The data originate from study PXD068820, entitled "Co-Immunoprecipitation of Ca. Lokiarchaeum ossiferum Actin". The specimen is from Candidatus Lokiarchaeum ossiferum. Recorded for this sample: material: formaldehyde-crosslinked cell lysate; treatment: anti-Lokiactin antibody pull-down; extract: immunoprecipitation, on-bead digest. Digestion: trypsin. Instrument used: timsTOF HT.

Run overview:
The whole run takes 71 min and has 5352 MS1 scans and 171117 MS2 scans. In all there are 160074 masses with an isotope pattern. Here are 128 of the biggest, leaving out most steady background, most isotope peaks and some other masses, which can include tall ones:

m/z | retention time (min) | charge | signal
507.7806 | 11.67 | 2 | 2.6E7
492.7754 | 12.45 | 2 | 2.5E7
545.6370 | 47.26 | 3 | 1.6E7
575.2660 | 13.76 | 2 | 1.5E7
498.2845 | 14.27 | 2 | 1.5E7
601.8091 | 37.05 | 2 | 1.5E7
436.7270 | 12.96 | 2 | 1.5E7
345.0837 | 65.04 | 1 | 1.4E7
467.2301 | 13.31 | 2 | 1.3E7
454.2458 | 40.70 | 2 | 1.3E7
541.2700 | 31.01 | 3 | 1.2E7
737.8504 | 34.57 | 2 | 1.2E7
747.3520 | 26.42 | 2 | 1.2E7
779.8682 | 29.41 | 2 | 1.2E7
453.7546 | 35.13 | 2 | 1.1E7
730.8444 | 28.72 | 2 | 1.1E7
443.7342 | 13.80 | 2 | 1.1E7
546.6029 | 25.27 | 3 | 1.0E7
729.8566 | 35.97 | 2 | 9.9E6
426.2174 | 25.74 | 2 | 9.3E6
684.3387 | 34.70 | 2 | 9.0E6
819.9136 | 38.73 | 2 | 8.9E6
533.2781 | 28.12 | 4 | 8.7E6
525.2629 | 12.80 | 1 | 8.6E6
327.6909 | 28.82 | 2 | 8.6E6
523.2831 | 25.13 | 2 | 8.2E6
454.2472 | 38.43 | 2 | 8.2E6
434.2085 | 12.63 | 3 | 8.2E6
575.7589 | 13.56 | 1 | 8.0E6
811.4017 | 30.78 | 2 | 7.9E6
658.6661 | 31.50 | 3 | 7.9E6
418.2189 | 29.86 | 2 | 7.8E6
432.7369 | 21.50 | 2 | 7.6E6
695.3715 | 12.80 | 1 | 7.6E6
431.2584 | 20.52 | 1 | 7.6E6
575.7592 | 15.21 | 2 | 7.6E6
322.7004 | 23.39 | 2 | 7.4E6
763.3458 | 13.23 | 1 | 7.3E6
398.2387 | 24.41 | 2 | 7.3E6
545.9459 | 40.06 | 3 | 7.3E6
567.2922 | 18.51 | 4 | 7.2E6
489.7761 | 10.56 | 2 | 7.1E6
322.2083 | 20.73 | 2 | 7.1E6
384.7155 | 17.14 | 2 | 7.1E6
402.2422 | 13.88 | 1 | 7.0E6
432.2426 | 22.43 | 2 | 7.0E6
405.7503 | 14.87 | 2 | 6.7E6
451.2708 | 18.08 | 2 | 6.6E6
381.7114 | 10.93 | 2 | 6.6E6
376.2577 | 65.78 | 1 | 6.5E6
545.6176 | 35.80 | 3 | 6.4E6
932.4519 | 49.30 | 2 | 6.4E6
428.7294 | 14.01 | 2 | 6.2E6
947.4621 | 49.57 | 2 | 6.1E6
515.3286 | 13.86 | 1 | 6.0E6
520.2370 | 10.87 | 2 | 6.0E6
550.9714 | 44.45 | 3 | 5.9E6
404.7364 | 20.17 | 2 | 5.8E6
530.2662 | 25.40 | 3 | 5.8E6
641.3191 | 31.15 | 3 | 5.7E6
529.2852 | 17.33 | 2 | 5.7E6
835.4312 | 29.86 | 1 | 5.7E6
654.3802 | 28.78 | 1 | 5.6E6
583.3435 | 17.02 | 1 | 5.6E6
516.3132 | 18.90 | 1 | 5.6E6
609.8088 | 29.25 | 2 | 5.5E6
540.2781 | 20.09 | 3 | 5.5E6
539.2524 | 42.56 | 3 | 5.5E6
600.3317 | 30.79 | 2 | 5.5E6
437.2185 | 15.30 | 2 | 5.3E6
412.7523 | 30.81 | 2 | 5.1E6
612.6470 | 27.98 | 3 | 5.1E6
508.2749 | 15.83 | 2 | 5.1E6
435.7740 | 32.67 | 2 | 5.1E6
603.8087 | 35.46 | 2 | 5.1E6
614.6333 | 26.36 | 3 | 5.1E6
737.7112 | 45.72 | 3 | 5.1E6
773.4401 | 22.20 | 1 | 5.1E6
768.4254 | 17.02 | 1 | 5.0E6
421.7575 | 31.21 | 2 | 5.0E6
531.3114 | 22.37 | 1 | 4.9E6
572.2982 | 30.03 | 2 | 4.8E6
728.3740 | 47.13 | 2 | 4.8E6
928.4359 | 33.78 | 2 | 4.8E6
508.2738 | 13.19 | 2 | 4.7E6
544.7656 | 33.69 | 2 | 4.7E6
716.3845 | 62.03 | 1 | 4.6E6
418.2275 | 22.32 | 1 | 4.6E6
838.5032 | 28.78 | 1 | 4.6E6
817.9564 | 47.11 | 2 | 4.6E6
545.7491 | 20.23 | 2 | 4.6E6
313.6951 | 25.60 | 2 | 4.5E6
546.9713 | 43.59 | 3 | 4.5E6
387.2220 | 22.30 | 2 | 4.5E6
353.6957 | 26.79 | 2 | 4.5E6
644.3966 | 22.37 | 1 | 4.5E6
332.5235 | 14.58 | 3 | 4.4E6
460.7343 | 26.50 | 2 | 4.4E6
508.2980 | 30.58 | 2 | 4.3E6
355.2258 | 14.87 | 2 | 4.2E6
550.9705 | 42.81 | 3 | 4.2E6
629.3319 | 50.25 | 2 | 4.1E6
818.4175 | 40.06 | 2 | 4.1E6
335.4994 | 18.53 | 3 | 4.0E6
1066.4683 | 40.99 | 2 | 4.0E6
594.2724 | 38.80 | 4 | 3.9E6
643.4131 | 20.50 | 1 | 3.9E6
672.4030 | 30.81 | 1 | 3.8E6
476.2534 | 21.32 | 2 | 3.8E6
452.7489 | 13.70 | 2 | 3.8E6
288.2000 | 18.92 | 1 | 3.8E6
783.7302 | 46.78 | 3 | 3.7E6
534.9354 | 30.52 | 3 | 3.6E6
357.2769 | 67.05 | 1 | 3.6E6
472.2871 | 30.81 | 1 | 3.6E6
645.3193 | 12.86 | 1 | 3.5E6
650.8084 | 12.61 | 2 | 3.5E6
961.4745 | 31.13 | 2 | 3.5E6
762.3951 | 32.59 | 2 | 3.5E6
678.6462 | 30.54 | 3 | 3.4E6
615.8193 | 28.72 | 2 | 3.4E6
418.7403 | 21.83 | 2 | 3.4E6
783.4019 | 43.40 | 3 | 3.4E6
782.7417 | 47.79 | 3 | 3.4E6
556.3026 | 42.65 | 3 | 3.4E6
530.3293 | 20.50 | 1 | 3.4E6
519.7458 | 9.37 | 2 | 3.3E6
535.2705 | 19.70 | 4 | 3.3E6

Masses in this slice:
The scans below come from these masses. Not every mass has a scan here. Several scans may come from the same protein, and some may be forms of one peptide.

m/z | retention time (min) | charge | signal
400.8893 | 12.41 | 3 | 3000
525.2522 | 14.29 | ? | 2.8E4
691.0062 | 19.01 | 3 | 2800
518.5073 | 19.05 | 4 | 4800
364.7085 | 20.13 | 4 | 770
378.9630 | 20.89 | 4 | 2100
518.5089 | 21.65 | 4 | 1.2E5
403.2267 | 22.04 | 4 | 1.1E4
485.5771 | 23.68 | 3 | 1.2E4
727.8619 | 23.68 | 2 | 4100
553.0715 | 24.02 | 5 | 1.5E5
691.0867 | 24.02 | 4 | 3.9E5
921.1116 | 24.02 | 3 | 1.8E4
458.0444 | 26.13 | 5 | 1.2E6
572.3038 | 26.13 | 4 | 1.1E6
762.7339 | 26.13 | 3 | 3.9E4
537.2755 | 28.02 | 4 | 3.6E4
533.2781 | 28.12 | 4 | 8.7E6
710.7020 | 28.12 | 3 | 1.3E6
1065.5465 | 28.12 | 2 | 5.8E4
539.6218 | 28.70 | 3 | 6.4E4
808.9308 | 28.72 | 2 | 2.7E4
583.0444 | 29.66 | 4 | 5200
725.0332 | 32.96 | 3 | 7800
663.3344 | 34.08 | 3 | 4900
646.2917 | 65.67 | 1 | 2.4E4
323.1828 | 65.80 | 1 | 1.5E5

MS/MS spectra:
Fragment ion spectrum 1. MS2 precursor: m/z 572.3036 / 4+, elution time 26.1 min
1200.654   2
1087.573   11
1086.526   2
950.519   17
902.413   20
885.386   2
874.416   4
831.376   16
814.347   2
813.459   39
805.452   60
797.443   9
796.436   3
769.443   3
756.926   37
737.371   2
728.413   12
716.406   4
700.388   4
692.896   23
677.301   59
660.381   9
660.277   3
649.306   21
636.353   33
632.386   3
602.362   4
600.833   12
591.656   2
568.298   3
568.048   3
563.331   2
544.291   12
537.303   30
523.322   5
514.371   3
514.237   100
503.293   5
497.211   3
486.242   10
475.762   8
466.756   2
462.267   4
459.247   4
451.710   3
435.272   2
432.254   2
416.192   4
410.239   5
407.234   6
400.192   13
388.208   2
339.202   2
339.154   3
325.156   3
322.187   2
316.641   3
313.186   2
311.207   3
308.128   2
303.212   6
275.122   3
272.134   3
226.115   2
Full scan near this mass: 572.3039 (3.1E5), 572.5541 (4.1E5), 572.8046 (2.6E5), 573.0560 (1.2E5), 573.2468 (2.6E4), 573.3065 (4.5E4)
Top hit: RDQNYPGAIAIHHPNVAEKR, 0.99
Annotation:
m/z 272.134: b2
m/z 303.212: y2
m/z 313.186: int GAIA
m/z 322.187: int AIH
m/z 339.154: b5^2
m/z 339.202: int PGAI
m/z 388.208: int IHH
m/z 400.192: b3
m/z 407.234: y7^2
m/z 410.239: int PGAIA
m/z 416.192: b7^2
m/z 432.254: y3
m/z 435.272: int IAIH
m/z 451.710: b8^2
m/z 459.247: int AIHH
m/z 462.267: y12^3
m/z 466.756: y8-18^2
m/z 475.762: y8^2
m/z 486.242: a4
m/z 497.211: b4-17
m/z 503.293: y4
m/z 514.237: b4
m/z 523.322: int PGAIAI
m/z 537.303: y15^3
m/z 544.291: y9^2
m/z 568.048: p-17^4
m/z 568.298: p-17^4 13C
m/z 591.656: y16^3
m/z 600.833: y10^2
m/z 602.362: y5
m/z 636.353: y11^2
m/z 649.306: a5
m/z 660.277: b5-17
m/z 677.301: b5
m/z 692.896: y12^2
m/z 716.406: y6
m/z 728.413: y13^2
m/z 737.371: b13^2
m/z 756.926: y14^2
m/z 796.436: y7-17
m/z 805.452: y15^2
m/z 813.459: y7
m/z 814.347: b7-17
m/z 831.376: b7
m/z 874.416: a8
m/z 885.386: b8-17
m/z 902.413: b8
m/z 950.519: y8
m/z 1086.526: b10
m/z 1087.573: y9
m/z 1200.654: y10

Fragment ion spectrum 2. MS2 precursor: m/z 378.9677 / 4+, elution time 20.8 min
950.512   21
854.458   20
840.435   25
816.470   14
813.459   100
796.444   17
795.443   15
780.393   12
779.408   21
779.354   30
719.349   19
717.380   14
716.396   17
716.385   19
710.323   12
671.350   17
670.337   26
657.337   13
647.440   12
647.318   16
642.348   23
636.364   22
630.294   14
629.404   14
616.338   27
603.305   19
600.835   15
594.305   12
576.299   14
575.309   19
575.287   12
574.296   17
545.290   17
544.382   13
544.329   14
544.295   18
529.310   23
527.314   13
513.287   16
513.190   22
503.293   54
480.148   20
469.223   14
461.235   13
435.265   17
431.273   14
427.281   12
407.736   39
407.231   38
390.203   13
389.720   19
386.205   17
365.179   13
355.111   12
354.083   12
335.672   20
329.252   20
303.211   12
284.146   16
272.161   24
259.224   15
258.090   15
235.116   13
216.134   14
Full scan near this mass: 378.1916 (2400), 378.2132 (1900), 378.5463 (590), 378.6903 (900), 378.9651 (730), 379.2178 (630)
Compared with scan 1, this peptide measures about 773.34 Da lighter. Shared peaks include that scan's y4, y6, y7, y7^2, y8, y9^2, y10^2 and y11^2.
Top hit: GAIAIHHPNVAEKR, 0.99
Annotation:
m/z 303.211: y2
m/z 407.231: y7^2
m/z 407.736: y7^2 13C
m/z 503.293: y4
m/z 544.295: y9^2
m/z 600.835: y10^2
m/z 636.364: y11^2
m/z 716.396: y6
m/z 795.443: y7-18
m/z 796.444: y7-17
m/z 813.459: y7
m/z 950.512: y8

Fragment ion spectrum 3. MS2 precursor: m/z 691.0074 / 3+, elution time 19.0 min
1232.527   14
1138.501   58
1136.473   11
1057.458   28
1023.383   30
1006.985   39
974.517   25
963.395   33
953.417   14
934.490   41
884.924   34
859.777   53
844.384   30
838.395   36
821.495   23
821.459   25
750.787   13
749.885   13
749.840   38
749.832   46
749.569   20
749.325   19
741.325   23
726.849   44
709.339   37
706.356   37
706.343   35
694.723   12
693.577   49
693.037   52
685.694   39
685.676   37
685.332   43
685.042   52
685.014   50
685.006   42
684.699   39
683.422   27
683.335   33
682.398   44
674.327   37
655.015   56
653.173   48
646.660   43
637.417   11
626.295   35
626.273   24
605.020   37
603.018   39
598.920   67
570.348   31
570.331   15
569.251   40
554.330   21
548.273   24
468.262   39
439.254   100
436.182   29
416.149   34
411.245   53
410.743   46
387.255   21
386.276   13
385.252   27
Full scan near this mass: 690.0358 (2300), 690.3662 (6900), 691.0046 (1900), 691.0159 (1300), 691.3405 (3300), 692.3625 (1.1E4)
Top hit: unidentified

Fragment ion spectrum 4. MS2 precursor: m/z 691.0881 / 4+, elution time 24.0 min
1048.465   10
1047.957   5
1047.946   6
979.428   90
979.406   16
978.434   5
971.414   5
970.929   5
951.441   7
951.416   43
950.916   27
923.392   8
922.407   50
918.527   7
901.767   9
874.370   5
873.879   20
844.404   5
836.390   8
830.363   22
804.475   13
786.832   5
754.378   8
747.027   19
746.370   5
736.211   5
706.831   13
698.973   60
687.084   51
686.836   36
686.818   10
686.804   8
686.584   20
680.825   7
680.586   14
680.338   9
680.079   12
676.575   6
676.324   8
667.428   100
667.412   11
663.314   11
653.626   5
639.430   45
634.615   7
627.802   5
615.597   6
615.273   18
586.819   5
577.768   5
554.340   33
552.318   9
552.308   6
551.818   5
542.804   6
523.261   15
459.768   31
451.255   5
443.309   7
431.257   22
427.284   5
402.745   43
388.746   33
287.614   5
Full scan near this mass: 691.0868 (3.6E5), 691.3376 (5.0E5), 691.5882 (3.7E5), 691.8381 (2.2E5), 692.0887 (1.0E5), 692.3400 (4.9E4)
Top hit: RVLGQLHGGPSSC[+57.0215]SATGTNRSDQYGR, 0.90
Annotation:
m/z 402.745: b7^2
m/z 431.257: b8^2
m/z 451.255: b9-17^2
m/z 459.768: b9^2
m/z 523.261: y4
m/z 542.804: b11-18^2
m/z 554.340: b5
m/z 586.819: b12-17^2
m/z 615.273: y17^3
m/z 627.802: y11^2
m/z 639.430: a6
m/z 663.314: y12^2
m/z 667.428: b6
m/z 686.584: p-18^4
m/z 686.836: p-17^4
m/z 687.084: p-17^4 13C
m/z 698.973: y20^3
m/z 706.831: y13^2
m/z 747.027: b22^3
m/z 754.378: b15^2
m/z 830.363: y15^2
m/z 873.879: y16^2
m/z 918.527: b9
m/z 922.407: y17^2
m/z 950.916: y18^2
m/z 951.416: y18^2 13C
m/z 978.434: y8-17
m/z 979.428: y19^2
m/z 1047.957: y20^2
m/z 1048.465: y20^2 13C

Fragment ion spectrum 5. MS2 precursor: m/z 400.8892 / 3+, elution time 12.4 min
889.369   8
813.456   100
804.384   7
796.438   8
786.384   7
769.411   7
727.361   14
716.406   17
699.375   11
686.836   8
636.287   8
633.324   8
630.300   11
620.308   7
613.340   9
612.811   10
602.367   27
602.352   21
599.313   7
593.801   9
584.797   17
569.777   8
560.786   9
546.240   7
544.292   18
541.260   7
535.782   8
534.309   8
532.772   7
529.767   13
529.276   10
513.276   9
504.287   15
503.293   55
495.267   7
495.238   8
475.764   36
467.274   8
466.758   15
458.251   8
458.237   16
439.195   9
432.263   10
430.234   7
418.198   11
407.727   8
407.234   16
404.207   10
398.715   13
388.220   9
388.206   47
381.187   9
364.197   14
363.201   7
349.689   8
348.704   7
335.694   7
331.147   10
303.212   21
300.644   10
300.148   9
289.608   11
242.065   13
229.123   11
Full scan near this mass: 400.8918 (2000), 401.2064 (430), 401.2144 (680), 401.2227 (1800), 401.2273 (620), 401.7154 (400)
Against scan 2, the neutral mass is about 312.20 Da lighter. The peaks in common include scan 2's y2, y4, y6, y7, y7^2 and y9^2.
Top hit: IHHPNVAEKR, 0.99
Annotation:
m/z 303.212: y2
m/z 349.689: b6^2
m/z 388.206: b3
m/z 398.715: y7-17^2
m/z 407.234: y7^2
m/z 432.263: y3
m/z 466.758: y8-18^2
m/z 475.764: y8^2
m/z 503.293: y4
m/z 535.782: y9-17^2
m/z 544.292: y9^2
m/z 599.313: b5
m/z 602.367: y5
m/z 699.375: y6-17
m/z 716.406: y6
m/z 769.411: b7
m/z 796.438: y7-17
m/z 813.456: y7

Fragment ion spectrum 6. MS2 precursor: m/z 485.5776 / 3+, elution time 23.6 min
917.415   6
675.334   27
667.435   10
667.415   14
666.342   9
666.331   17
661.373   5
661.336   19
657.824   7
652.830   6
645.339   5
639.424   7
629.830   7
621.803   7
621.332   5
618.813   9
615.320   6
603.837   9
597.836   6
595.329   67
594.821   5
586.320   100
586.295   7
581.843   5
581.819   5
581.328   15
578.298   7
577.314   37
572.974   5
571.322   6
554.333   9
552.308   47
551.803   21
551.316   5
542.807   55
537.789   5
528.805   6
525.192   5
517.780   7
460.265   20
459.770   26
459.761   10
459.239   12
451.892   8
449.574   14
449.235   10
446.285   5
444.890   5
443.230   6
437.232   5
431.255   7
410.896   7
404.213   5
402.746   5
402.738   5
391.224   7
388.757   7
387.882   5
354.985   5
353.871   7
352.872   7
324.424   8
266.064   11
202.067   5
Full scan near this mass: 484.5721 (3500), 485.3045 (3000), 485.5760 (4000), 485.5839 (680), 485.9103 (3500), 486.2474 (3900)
Relative to scan 4, this peptide measures about 1306.61 Da lighter. The peaks in common include that scan's b5, b6, b7^2, b8^2 and b9^2.
Top hit: RVLGQLHGGPSSC[+57.0215]S, 0.99
Annotation:
m/z 402.746: b7^2
m/z 431.255: b8^2
m/z 459.770: b9^2
m/z 542.807: b11-18^2
m/z 551.803: b11^2
m/z 554.333: b5
m/z 586.320: b12-18^2
m/z 595.329: b12^2
m/z 639.424: a6
m/z 666.331: b13-18^2
m/z 667.415: b6
m/z 675.334: b13^2

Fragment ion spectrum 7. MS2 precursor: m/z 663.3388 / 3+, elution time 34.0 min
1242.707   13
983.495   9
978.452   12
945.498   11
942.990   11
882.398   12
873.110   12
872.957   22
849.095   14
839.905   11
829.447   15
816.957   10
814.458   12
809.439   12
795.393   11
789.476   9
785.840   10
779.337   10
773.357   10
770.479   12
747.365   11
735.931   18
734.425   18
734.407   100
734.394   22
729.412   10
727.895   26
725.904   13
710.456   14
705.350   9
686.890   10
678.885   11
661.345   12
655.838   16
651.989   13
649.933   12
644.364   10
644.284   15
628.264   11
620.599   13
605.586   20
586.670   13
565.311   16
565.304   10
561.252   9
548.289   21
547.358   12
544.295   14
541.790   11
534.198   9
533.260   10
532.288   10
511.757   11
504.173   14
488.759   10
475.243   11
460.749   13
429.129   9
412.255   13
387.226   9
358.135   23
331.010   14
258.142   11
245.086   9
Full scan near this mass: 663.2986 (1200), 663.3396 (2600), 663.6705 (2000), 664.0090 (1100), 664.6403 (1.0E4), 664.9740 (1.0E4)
Top hit: DQNYPGAIAIHHPNVAE[+14.0157]K, 0.30; something else, 0.70
Annotation:
m/z 358.135: b3
m/z 504.173: b4-17
m/z 544.295: y15^3
m/z 565.311: y10^2
m/z 725.904: y14-17^2
m/z 734.407: y14^2
m/z 872.957: y16^2
m/z 945.498: y8
m/z 1242.707: y11

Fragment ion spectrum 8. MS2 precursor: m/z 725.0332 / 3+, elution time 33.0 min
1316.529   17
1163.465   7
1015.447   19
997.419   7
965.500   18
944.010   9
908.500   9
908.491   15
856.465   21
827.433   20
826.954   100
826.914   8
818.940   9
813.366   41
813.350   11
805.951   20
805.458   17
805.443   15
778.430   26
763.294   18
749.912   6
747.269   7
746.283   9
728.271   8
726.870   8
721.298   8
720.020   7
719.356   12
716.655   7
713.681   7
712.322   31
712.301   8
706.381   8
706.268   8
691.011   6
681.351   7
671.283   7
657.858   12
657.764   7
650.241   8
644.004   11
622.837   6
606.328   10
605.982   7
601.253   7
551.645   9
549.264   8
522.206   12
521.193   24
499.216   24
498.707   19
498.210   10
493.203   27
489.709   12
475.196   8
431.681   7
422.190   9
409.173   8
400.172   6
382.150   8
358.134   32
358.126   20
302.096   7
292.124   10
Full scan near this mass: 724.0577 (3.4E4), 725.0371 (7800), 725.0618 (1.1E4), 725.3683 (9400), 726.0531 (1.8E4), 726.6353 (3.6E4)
Top hit: DQNYPGAIAIHHPNVAEK[+43.0058]R, 0.30; something else, 0.70
Annotation:
m/z 358.134: b3
m/z 493.203: a4
m/z 521.193: b4
m/z 644.004: y17^3
m/z 657.858: y11^2
m/z 719.356: p-17^3
m/z 749.912: y13^2
m/z 778.430: y14^2
m/z 826.954: y15^2
m/z 856.465: y7
m/z 908.491: y16^2
m/z 965.500: y17^2

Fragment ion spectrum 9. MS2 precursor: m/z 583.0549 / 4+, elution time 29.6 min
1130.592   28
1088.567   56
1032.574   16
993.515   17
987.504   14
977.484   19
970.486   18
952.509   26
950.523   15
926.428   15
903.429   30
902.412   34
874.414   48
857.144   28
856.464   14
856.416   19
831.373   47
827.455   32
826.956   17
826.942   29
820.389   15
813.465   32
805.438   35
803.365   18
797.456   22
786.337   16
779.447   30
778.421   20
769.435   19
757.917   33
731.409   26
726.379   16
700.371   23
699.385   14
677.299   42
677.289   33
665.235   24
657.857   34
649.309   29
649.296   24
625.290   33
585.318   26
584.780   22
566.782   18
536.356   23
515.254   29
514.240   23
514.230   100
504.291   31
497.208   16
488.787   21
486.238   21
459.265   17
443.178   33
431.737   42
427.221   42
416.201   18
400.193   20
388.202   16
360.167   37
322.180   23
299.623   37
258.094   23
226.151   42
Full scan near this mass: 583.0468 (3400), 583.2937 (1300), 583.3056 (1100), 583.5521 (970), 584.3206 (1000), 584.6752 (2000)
Top hit: RDQNYPGAIAIHHPNVAEK[+43.0058]R, 0.40; something else, 0.60
Annotation:
m/z 400.193: b3
m/z 497.208: b4-17
m/z 514.240: b4
m/z 649.309: a5
m/z 657.857: y11^2
m/z 677.299: b5
m/z 778.421: y14^2
m/z 826.956: y15^2
m/z 827.455: y15^2 13C
m/z 831.373: b7
m/z 856.464: y7
m/z 874.414: a8
m/z 902.412: b8
m/z 993.515: y8
m/z 1130.592: y9

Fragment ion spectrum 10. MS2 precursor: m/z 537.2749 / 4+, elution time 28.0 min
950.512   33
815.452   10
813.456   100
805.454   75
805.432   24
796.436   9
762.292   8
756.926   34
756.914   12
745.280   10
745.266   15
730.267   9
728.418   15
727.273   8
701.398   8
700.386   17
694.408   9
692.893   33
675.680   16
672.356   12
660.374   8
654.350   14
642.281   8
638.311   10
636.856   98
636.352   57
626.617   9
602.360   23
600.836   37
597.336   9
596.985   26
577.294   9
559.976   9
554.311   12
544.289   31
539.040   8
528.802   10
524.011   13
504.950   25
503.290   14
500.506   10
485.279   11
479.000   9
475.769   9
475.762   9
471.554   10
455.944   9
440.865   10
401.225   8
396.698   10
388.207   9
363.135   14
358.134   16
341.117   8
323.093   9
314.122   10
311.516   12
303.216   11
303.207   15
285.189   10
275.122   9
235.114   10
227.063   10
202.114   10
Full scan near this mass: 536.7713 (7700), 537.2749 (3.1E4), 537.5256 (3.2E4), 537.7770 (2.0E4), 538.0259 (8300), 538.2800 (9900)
Compared with scan 1, this peptide measures about 140.11 Da lighter. Shared peaks include that scan's y8, y8^2, y9^2, y10^2, y11^2, y12^2, y13^2 and y14^2. Shifted by that mass: scan 1's b8 to 762.292 (b7 here).
Top hit: DQNYP[+15.9949]GAIAIHHPNVAEKR, 0.55; something else, 0.45
Annotation:
m/z 227.063: b2-17
m/z 303.216: y2
m/z 358.134: b3
m/z 388.207: int IHH
m/z 475.762: y8^2
m/z 485.279: y4-18
m/z 503.290: y4
m/z 504.950: y14^3
m/z 544.289: y9^2
m/z 596.985: y16^3
m/z 600.836: y10^2
m/z 602.360: y5
m/z 636.352: y11^2
m/z 692.893: y12^2
m/z 728.418: y13^2
m/z 745.280: b7-17
m/z 756.926: y14^2
m/z 762.292: b7
m/z 796.436: y7-17
m/z 813.456: y7
m/z 950.512: y8

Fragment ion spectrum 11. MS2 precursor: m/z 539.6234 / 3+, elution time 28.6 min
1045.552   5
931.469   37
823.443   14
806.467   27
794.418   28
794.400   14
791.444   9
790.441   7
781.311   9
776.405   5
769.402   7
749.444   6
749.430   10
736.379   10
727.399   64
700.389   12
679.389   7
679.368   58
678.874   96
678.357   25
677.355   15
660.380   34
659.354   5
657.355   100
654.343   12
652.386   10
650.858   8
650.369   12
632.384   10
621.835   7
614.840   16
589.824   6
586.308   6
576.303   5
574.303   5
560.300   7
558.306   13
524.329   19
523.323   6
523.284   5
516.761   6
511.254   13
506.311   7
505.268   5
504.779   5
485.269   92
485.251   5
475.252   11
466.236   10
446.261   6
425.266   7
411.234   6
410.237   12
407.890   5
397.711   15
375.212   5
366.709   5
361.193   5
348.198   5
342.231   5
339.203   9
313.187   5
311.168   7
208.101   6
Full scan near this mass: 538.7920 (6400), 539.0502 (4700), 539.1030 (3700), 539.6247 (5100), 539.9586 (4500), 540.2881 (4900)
Top hit: YPGAIAIHHPNVAEK, 0.99
Annotation:
m/z 311.168: int PNV
m/z 313.187: int GAIA
m/z 339.203: int PGAI
m/z 397.711: y7^2
m/z 410.237: int PGAIA
m/z 446.261: y4
m/z 466.236: y8^2
m/z 485.269: y14^3
m/z 511.254: int PNVAE
m/z 523.323: int PGAIAI
m/z 558.306: y10^2
m/z 560.300: y5
m/z 586.308: b11^2
m/z 614.840: y11^2
m/z 650.369: y12^2
m/z 657.355: y6
m/z 678.874: y13^2
m/z 727.399: y14^2
m/z 776.405: y7-18
m/z 794.418: y7
m/z 823.443: b8
m/z 931.469: y8

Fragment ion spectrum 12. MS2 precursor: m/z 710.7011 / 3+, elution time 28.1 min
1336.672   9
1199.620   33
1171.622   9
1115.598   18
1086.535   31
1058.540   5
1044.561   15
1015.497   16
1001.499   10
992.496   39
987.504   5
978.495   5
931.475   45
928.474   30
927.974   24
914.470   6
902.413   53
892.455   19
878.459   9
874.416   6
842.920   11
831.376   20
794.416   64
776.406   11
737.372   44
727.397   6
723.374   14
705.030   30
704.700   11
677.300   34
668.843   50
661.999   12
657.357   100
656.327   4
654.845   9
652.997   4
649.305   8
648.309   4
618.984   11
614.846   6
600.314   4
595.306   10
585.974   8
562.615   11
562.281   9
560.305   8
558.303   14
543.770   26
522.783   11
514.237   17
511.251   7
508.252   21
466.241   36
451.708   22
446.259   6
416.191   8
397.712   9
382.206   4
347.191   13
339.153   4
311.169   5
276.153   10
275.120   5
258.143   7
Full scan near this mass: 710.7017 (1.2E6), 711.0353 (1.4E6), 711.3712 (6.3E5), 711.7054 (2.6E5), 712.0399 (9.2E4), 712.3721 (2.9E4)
Relative to scan 1, the neutral mass is about 156.10 Da lighter. Shared peaks include scan 1's b5, b5^2, b7, b7^2, b8, b8^2, b10 and b13^2. Shifted by that mass: that scan's y3 to 276.153 (y2 here), y4 to 347.191 (y3 here), y5 to 446.259 (y4 here), y6 to 560.305 (y5 here), y7 to 657.357 (y6 here).
Top hit: RDQNYPGAIAIHHPNVAEK, 0.99
Annotation:
m/z 258.143: y2-18
m/z 276.153: y2
m/z 311.169: int PNV
m/z 339.153: b5^2
m/z 347.191: y3
m/z 382.206: int PNVA
m/z 397.712: y7^2
m/z 416.191: b7^2
m/z 446.259: y4
m/z 451.708: b8^2
m/z 466.241: y8^2
m/z 508.252: b9^2
m/z 511.251: int PNVAE
m/z 514.237: b4
m/z 522.783: y9^2
m/z 543.770: b10^2
m/z 558.303: y10^2
m/z 560.305: y5
m/z 600.314: b11^2
m/z 614.846: y11^2
m/z 649.305: a5
m/z 657.357: y6
m/z 668.843: b12^2
m/z 677.300: b5
m/z 704.700: p-18^3
m/z 705.030: p-17^3
m/z 727.397: y14^2
m/z 737.372: b13^2
m/z 776.406: y7-18
m/z 794.416: y7
m/z 831.376: b7
m/z 842.920: b15^2
m/z 874.416: a8
m/z 892.455: b16^2
m/z 902.413: b8
m/z 927.974: b17^2
m/z 928.474: b17^2 13C
m/z 931.475: y8
m/z 978.495: y18-18^2
m/z 987.504: y18^2
m/z 992.496: b18^2
m/z 1015.497: b9
m/z 1044.561: y9
m/z 1058.540: a10
m/z 1086.535: b10
m/z 1115.598: y10
m/z 1171.622: a11
m/z 1199.620: b11
m/z 1336.672: b12

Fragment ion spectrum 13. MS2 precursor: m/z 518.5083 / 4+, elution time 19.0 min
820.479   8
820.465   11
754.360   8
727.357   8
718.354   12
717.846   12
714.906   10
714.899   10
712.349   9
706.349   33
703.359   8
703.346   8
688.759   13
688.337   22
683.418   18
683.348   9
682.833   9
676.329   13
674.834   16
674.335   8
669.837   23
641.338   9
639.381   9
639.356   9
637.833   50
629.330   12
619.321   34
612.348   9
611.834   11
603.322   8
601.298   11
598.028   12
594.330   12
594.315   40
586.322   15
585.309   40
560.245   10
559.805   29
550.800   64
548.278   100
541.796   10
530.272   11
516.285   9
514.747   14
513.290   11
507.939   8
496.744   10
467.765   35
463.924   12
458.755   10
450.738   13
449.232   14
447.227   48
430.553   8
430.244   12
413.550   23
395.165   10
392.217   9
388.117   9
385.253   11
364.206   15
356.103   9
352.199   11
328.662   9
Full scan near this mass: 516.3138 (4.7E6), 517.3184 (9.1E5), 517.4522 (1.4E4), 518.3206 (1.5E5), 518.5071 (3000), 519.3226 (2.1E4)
Top hit: unassigned

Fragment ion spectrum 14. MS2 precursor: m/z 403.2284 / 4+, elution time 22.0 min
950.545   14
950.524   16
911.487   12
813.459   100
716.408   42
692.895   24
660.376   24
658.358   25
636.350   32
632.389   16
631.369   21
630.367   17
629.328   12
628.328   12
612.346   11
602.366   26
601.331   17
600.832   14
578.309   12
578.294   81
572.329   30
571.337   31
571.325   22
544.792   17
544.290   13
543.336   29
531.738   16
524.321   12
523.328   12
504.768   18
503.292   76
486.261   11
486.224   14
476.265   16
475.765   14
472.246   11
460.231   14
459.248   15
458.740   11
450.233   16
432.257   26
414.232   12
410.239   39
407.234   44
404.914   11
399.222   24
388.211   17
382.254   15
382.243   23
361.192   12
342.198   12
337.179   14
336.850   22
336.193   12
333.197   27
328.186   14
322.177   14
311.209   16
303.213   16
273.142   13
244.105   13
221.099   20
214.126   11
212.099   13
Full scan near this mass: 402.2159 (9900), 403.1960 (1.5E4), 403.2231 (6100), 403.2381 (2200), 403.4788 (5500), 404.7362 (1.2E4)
Against scan 2, this peptide measures about 97.04 Da heavier. Shared peaks include that scan's y4, y6, y7, y7^2, y8, y9^2, y10^2 and y11^2.
Top hit: PGAIAIHHPNVAEKR, 0.99
Annotation:
m/z 303.213: y2
m/z 336.850: b10^3
m/z 382.243: a5
m/z 388.211: int IHH
m/z 399.222: b8^2
m/z 407.234: y7^2
m/z 410.239: b5
m/z 432.257: y3
m/z 459.248: int AIHH
m/z 475.765: y8^2
m/z 476.265: y8^2 13C
m/z 486.261: y4-17
m/z 503.292: y4
m/z 504.768: b10^2
m/z 523.328: b6
m/z 544.290: y9^2
m/z 544.792: y9^2 13C
m/z 600.832: y10^2
m/z 601.331: y10^2 13C
m/z 602.366: y5
m/z 632.389: a7
m/z 636.350: y11^2
m/z 660.376: b7
m/z 692.895: y12^2
m/z 716.408: y6
m/z 813.459: y7
m/z 950.524: y8

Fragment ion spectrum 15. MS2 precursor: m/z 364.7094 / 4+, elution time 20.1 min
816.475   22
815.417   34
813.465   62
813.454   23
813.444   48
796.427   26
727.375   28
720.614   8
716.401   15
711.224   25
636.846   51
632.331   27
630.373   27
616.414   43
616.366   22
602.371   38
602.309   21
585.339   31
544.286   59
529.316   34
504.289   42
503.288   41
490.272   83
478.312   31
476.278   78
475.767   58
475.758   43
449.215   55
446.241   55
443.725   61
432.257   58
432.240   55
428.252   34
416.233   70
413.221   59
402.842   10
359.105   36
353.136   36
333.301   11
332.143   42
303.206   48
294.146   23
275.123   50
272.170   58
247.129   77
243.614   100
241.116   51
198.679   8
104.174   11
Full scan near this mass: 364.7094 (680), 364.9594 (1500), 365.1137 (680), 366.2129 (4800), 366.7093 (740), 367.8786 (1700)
Compared with scan 2, this peptide measures about 57.03 Da lighter. The peaks in common include that scan's y2, y4, y6, y7 and y9^2.
Top hit: AIAIHHPNVAEKR, 0.99
Annotation:
m/z 303.206: y2
m/z 432.257: y3
m/z 475.758: y8^2
m/z 503.288: y4
m/z 544.286: y9^2
m/z 585.339: y5-17
m/z 602.371: y5
m/z 716.401: y6
m/z 796.427: y7-17
m/z 813.454: y7

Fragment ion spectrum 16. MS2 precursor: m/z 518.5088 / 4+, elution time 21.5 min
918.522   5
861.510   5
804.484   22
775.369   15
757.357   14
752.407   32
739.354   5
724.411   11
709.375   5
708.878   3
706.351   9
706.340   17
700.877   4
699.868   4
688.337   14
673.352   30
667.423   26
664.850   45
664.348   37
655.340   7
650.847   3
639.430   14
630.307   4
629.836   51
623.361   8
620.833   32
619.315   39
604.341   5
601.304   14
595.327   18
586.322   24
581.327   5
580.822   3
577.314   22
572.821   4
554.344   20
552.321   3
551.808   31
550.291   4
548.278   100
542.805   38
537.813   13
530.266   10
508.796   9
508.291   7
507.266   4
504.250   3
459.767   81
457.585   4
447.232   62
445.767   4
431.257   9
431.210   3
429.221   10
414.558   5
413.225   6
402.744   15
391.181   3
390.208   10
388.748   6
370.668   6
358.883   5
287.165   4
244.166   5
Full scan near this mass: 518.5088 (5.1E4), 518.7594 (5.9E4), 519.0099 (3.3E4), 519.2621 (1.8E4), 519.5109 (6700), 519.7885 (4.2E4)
Top hit: not identified

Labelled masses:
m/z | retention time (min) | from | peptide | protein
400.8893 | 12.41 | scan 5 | IHHPNVAEKR | Protease 1 (P15636) of Achromobacter lyticus, a contaminant
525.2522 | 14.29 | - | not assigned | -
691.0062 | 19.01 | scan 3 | not assigned | -
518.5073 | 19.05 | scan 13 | not assigned | -
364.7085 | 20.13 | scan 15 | AIAIHHPNVAEKR | Protease 1 (P15636) of Achromobacter lyticus, a contaminant
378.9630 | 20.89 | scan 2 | GAIAIHHPNVAEKR | Protease 1 (P15636) of Achromobacter lyticus, a contaminant
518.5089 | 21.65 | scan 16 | not assigned | -
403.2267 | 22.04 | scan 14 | PGAIAIHHPNVAEKR | Protease 1 (P15636) of Achromobacter lyticus, a contaminant
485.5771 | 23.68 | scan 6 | RVLGQLHGGPSSC[+57.0215]S | Protease 1 (P15636) of Achromobacter lyticus, a contaminant
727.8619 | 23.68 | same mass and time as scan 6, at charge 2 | RVLGQLHGGPSSC[+57.0215]S | Protease 1 (P15636) of Achromobacter lyticus, a contaminant
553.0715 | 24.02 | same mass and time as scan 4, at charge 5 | RVLGQLHGGPSSC[+57.0215]SATGTNRSDQYGR | Protease 1 (P15636) of Achromobacter lyticus, a contaminant
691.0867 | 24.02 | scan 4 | RVLGQLHGGPSSC[+57.0215]SATGTNRSDQYGR | Protease 1 (P15636) of Achromobacter lyticus, a contaminant
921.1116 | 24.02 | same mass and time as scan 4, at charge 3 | RVLGQLHGGPSSC[+57.0215]SATGTNRSDQYGR | Protease 1 (P15636) of Achromobacter lyticus, a contaminant
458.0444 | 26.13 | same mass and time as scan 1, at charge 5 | RDQNYPGAIAIHHPNVAEKR | Protease 1 (P15636) of Achromobacter lyticus, a contaminant
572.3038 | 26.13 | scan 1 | RDQNYPGAIAIHHPNVAEKR | Protease 1 (P15636) of Achromobacter lyticus, a contaminant
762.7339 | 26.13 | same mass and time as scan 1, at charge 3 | RDQNYPGAIAIHHPNVAEKR | Protease 1 (P15636) of Achromobacter lyticus, a contaminant
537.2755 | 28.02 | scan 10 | DQNYP[+15.9949]GAIAIHHPNVAEKR (uncertain) | Protease 1 (P15636) of Achromobacter lyticus, a contaminant, if the peptide is right
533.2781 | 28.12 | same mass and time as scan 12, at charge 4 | RDQNYPGAIAIHHPNVAEK | Protease 1 (P15636) of Achromobacter lyticus, a contaminant
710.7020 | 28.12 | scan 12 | RDQNYPGAIAIHHPNVAEK | Protease 1 (P15636) of Achromobacter lyticus, a contaminant
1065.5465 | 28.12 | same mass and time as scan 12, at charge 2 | RDQNYPGAIAIHHPNVAEK | Protease 1 (P15636) of Achromobacter lyticus, a contaminant
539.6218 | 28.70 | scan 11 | YPGAIAIHHPNVAEK | Protease 1 (P15636) of Achromobacter lyticus, a contaminant
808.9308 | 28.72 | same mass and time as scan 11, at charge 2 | YPGAIAIHHPNVAEK | Protease 1 (P15636) of Achromobacter lyticus, a contaminant
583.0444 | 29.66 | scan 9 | RDQNYPGAIAIHHPNVAEK[+43.0058]R (only a guess) | Protease 1 (P15636) of Achromobacter lyticus, a contaminant, if the peptide is right
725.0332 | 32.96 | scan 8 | DQNYPGAIAIHHPNVAEK[+43.0058]R (only a guess) | Protease 1 (P15636) of Achromobacter lyticus, a contaminant, if the peptide is right
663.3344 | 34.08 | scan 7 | DQNYPGAIAIHHPNVAE[+14.0157]K (only a guess) | Protease 1 (P15636) of Achromobacter lyticus, a contaminant, if the peptide is right
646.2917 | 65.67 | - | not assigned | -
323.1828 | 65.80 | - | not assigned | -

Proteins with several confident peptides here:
- Scans 1, 2, 4, 5, 6, 11, 12, 14 and 15: 9 peptides of Protease 1 (P15636, Achromobacter lyticus), a common contaminant. These scans cover residues 342-361 and 409-434 of its 653 residues. Scans 7, 8, 9 and 10 may belong here too.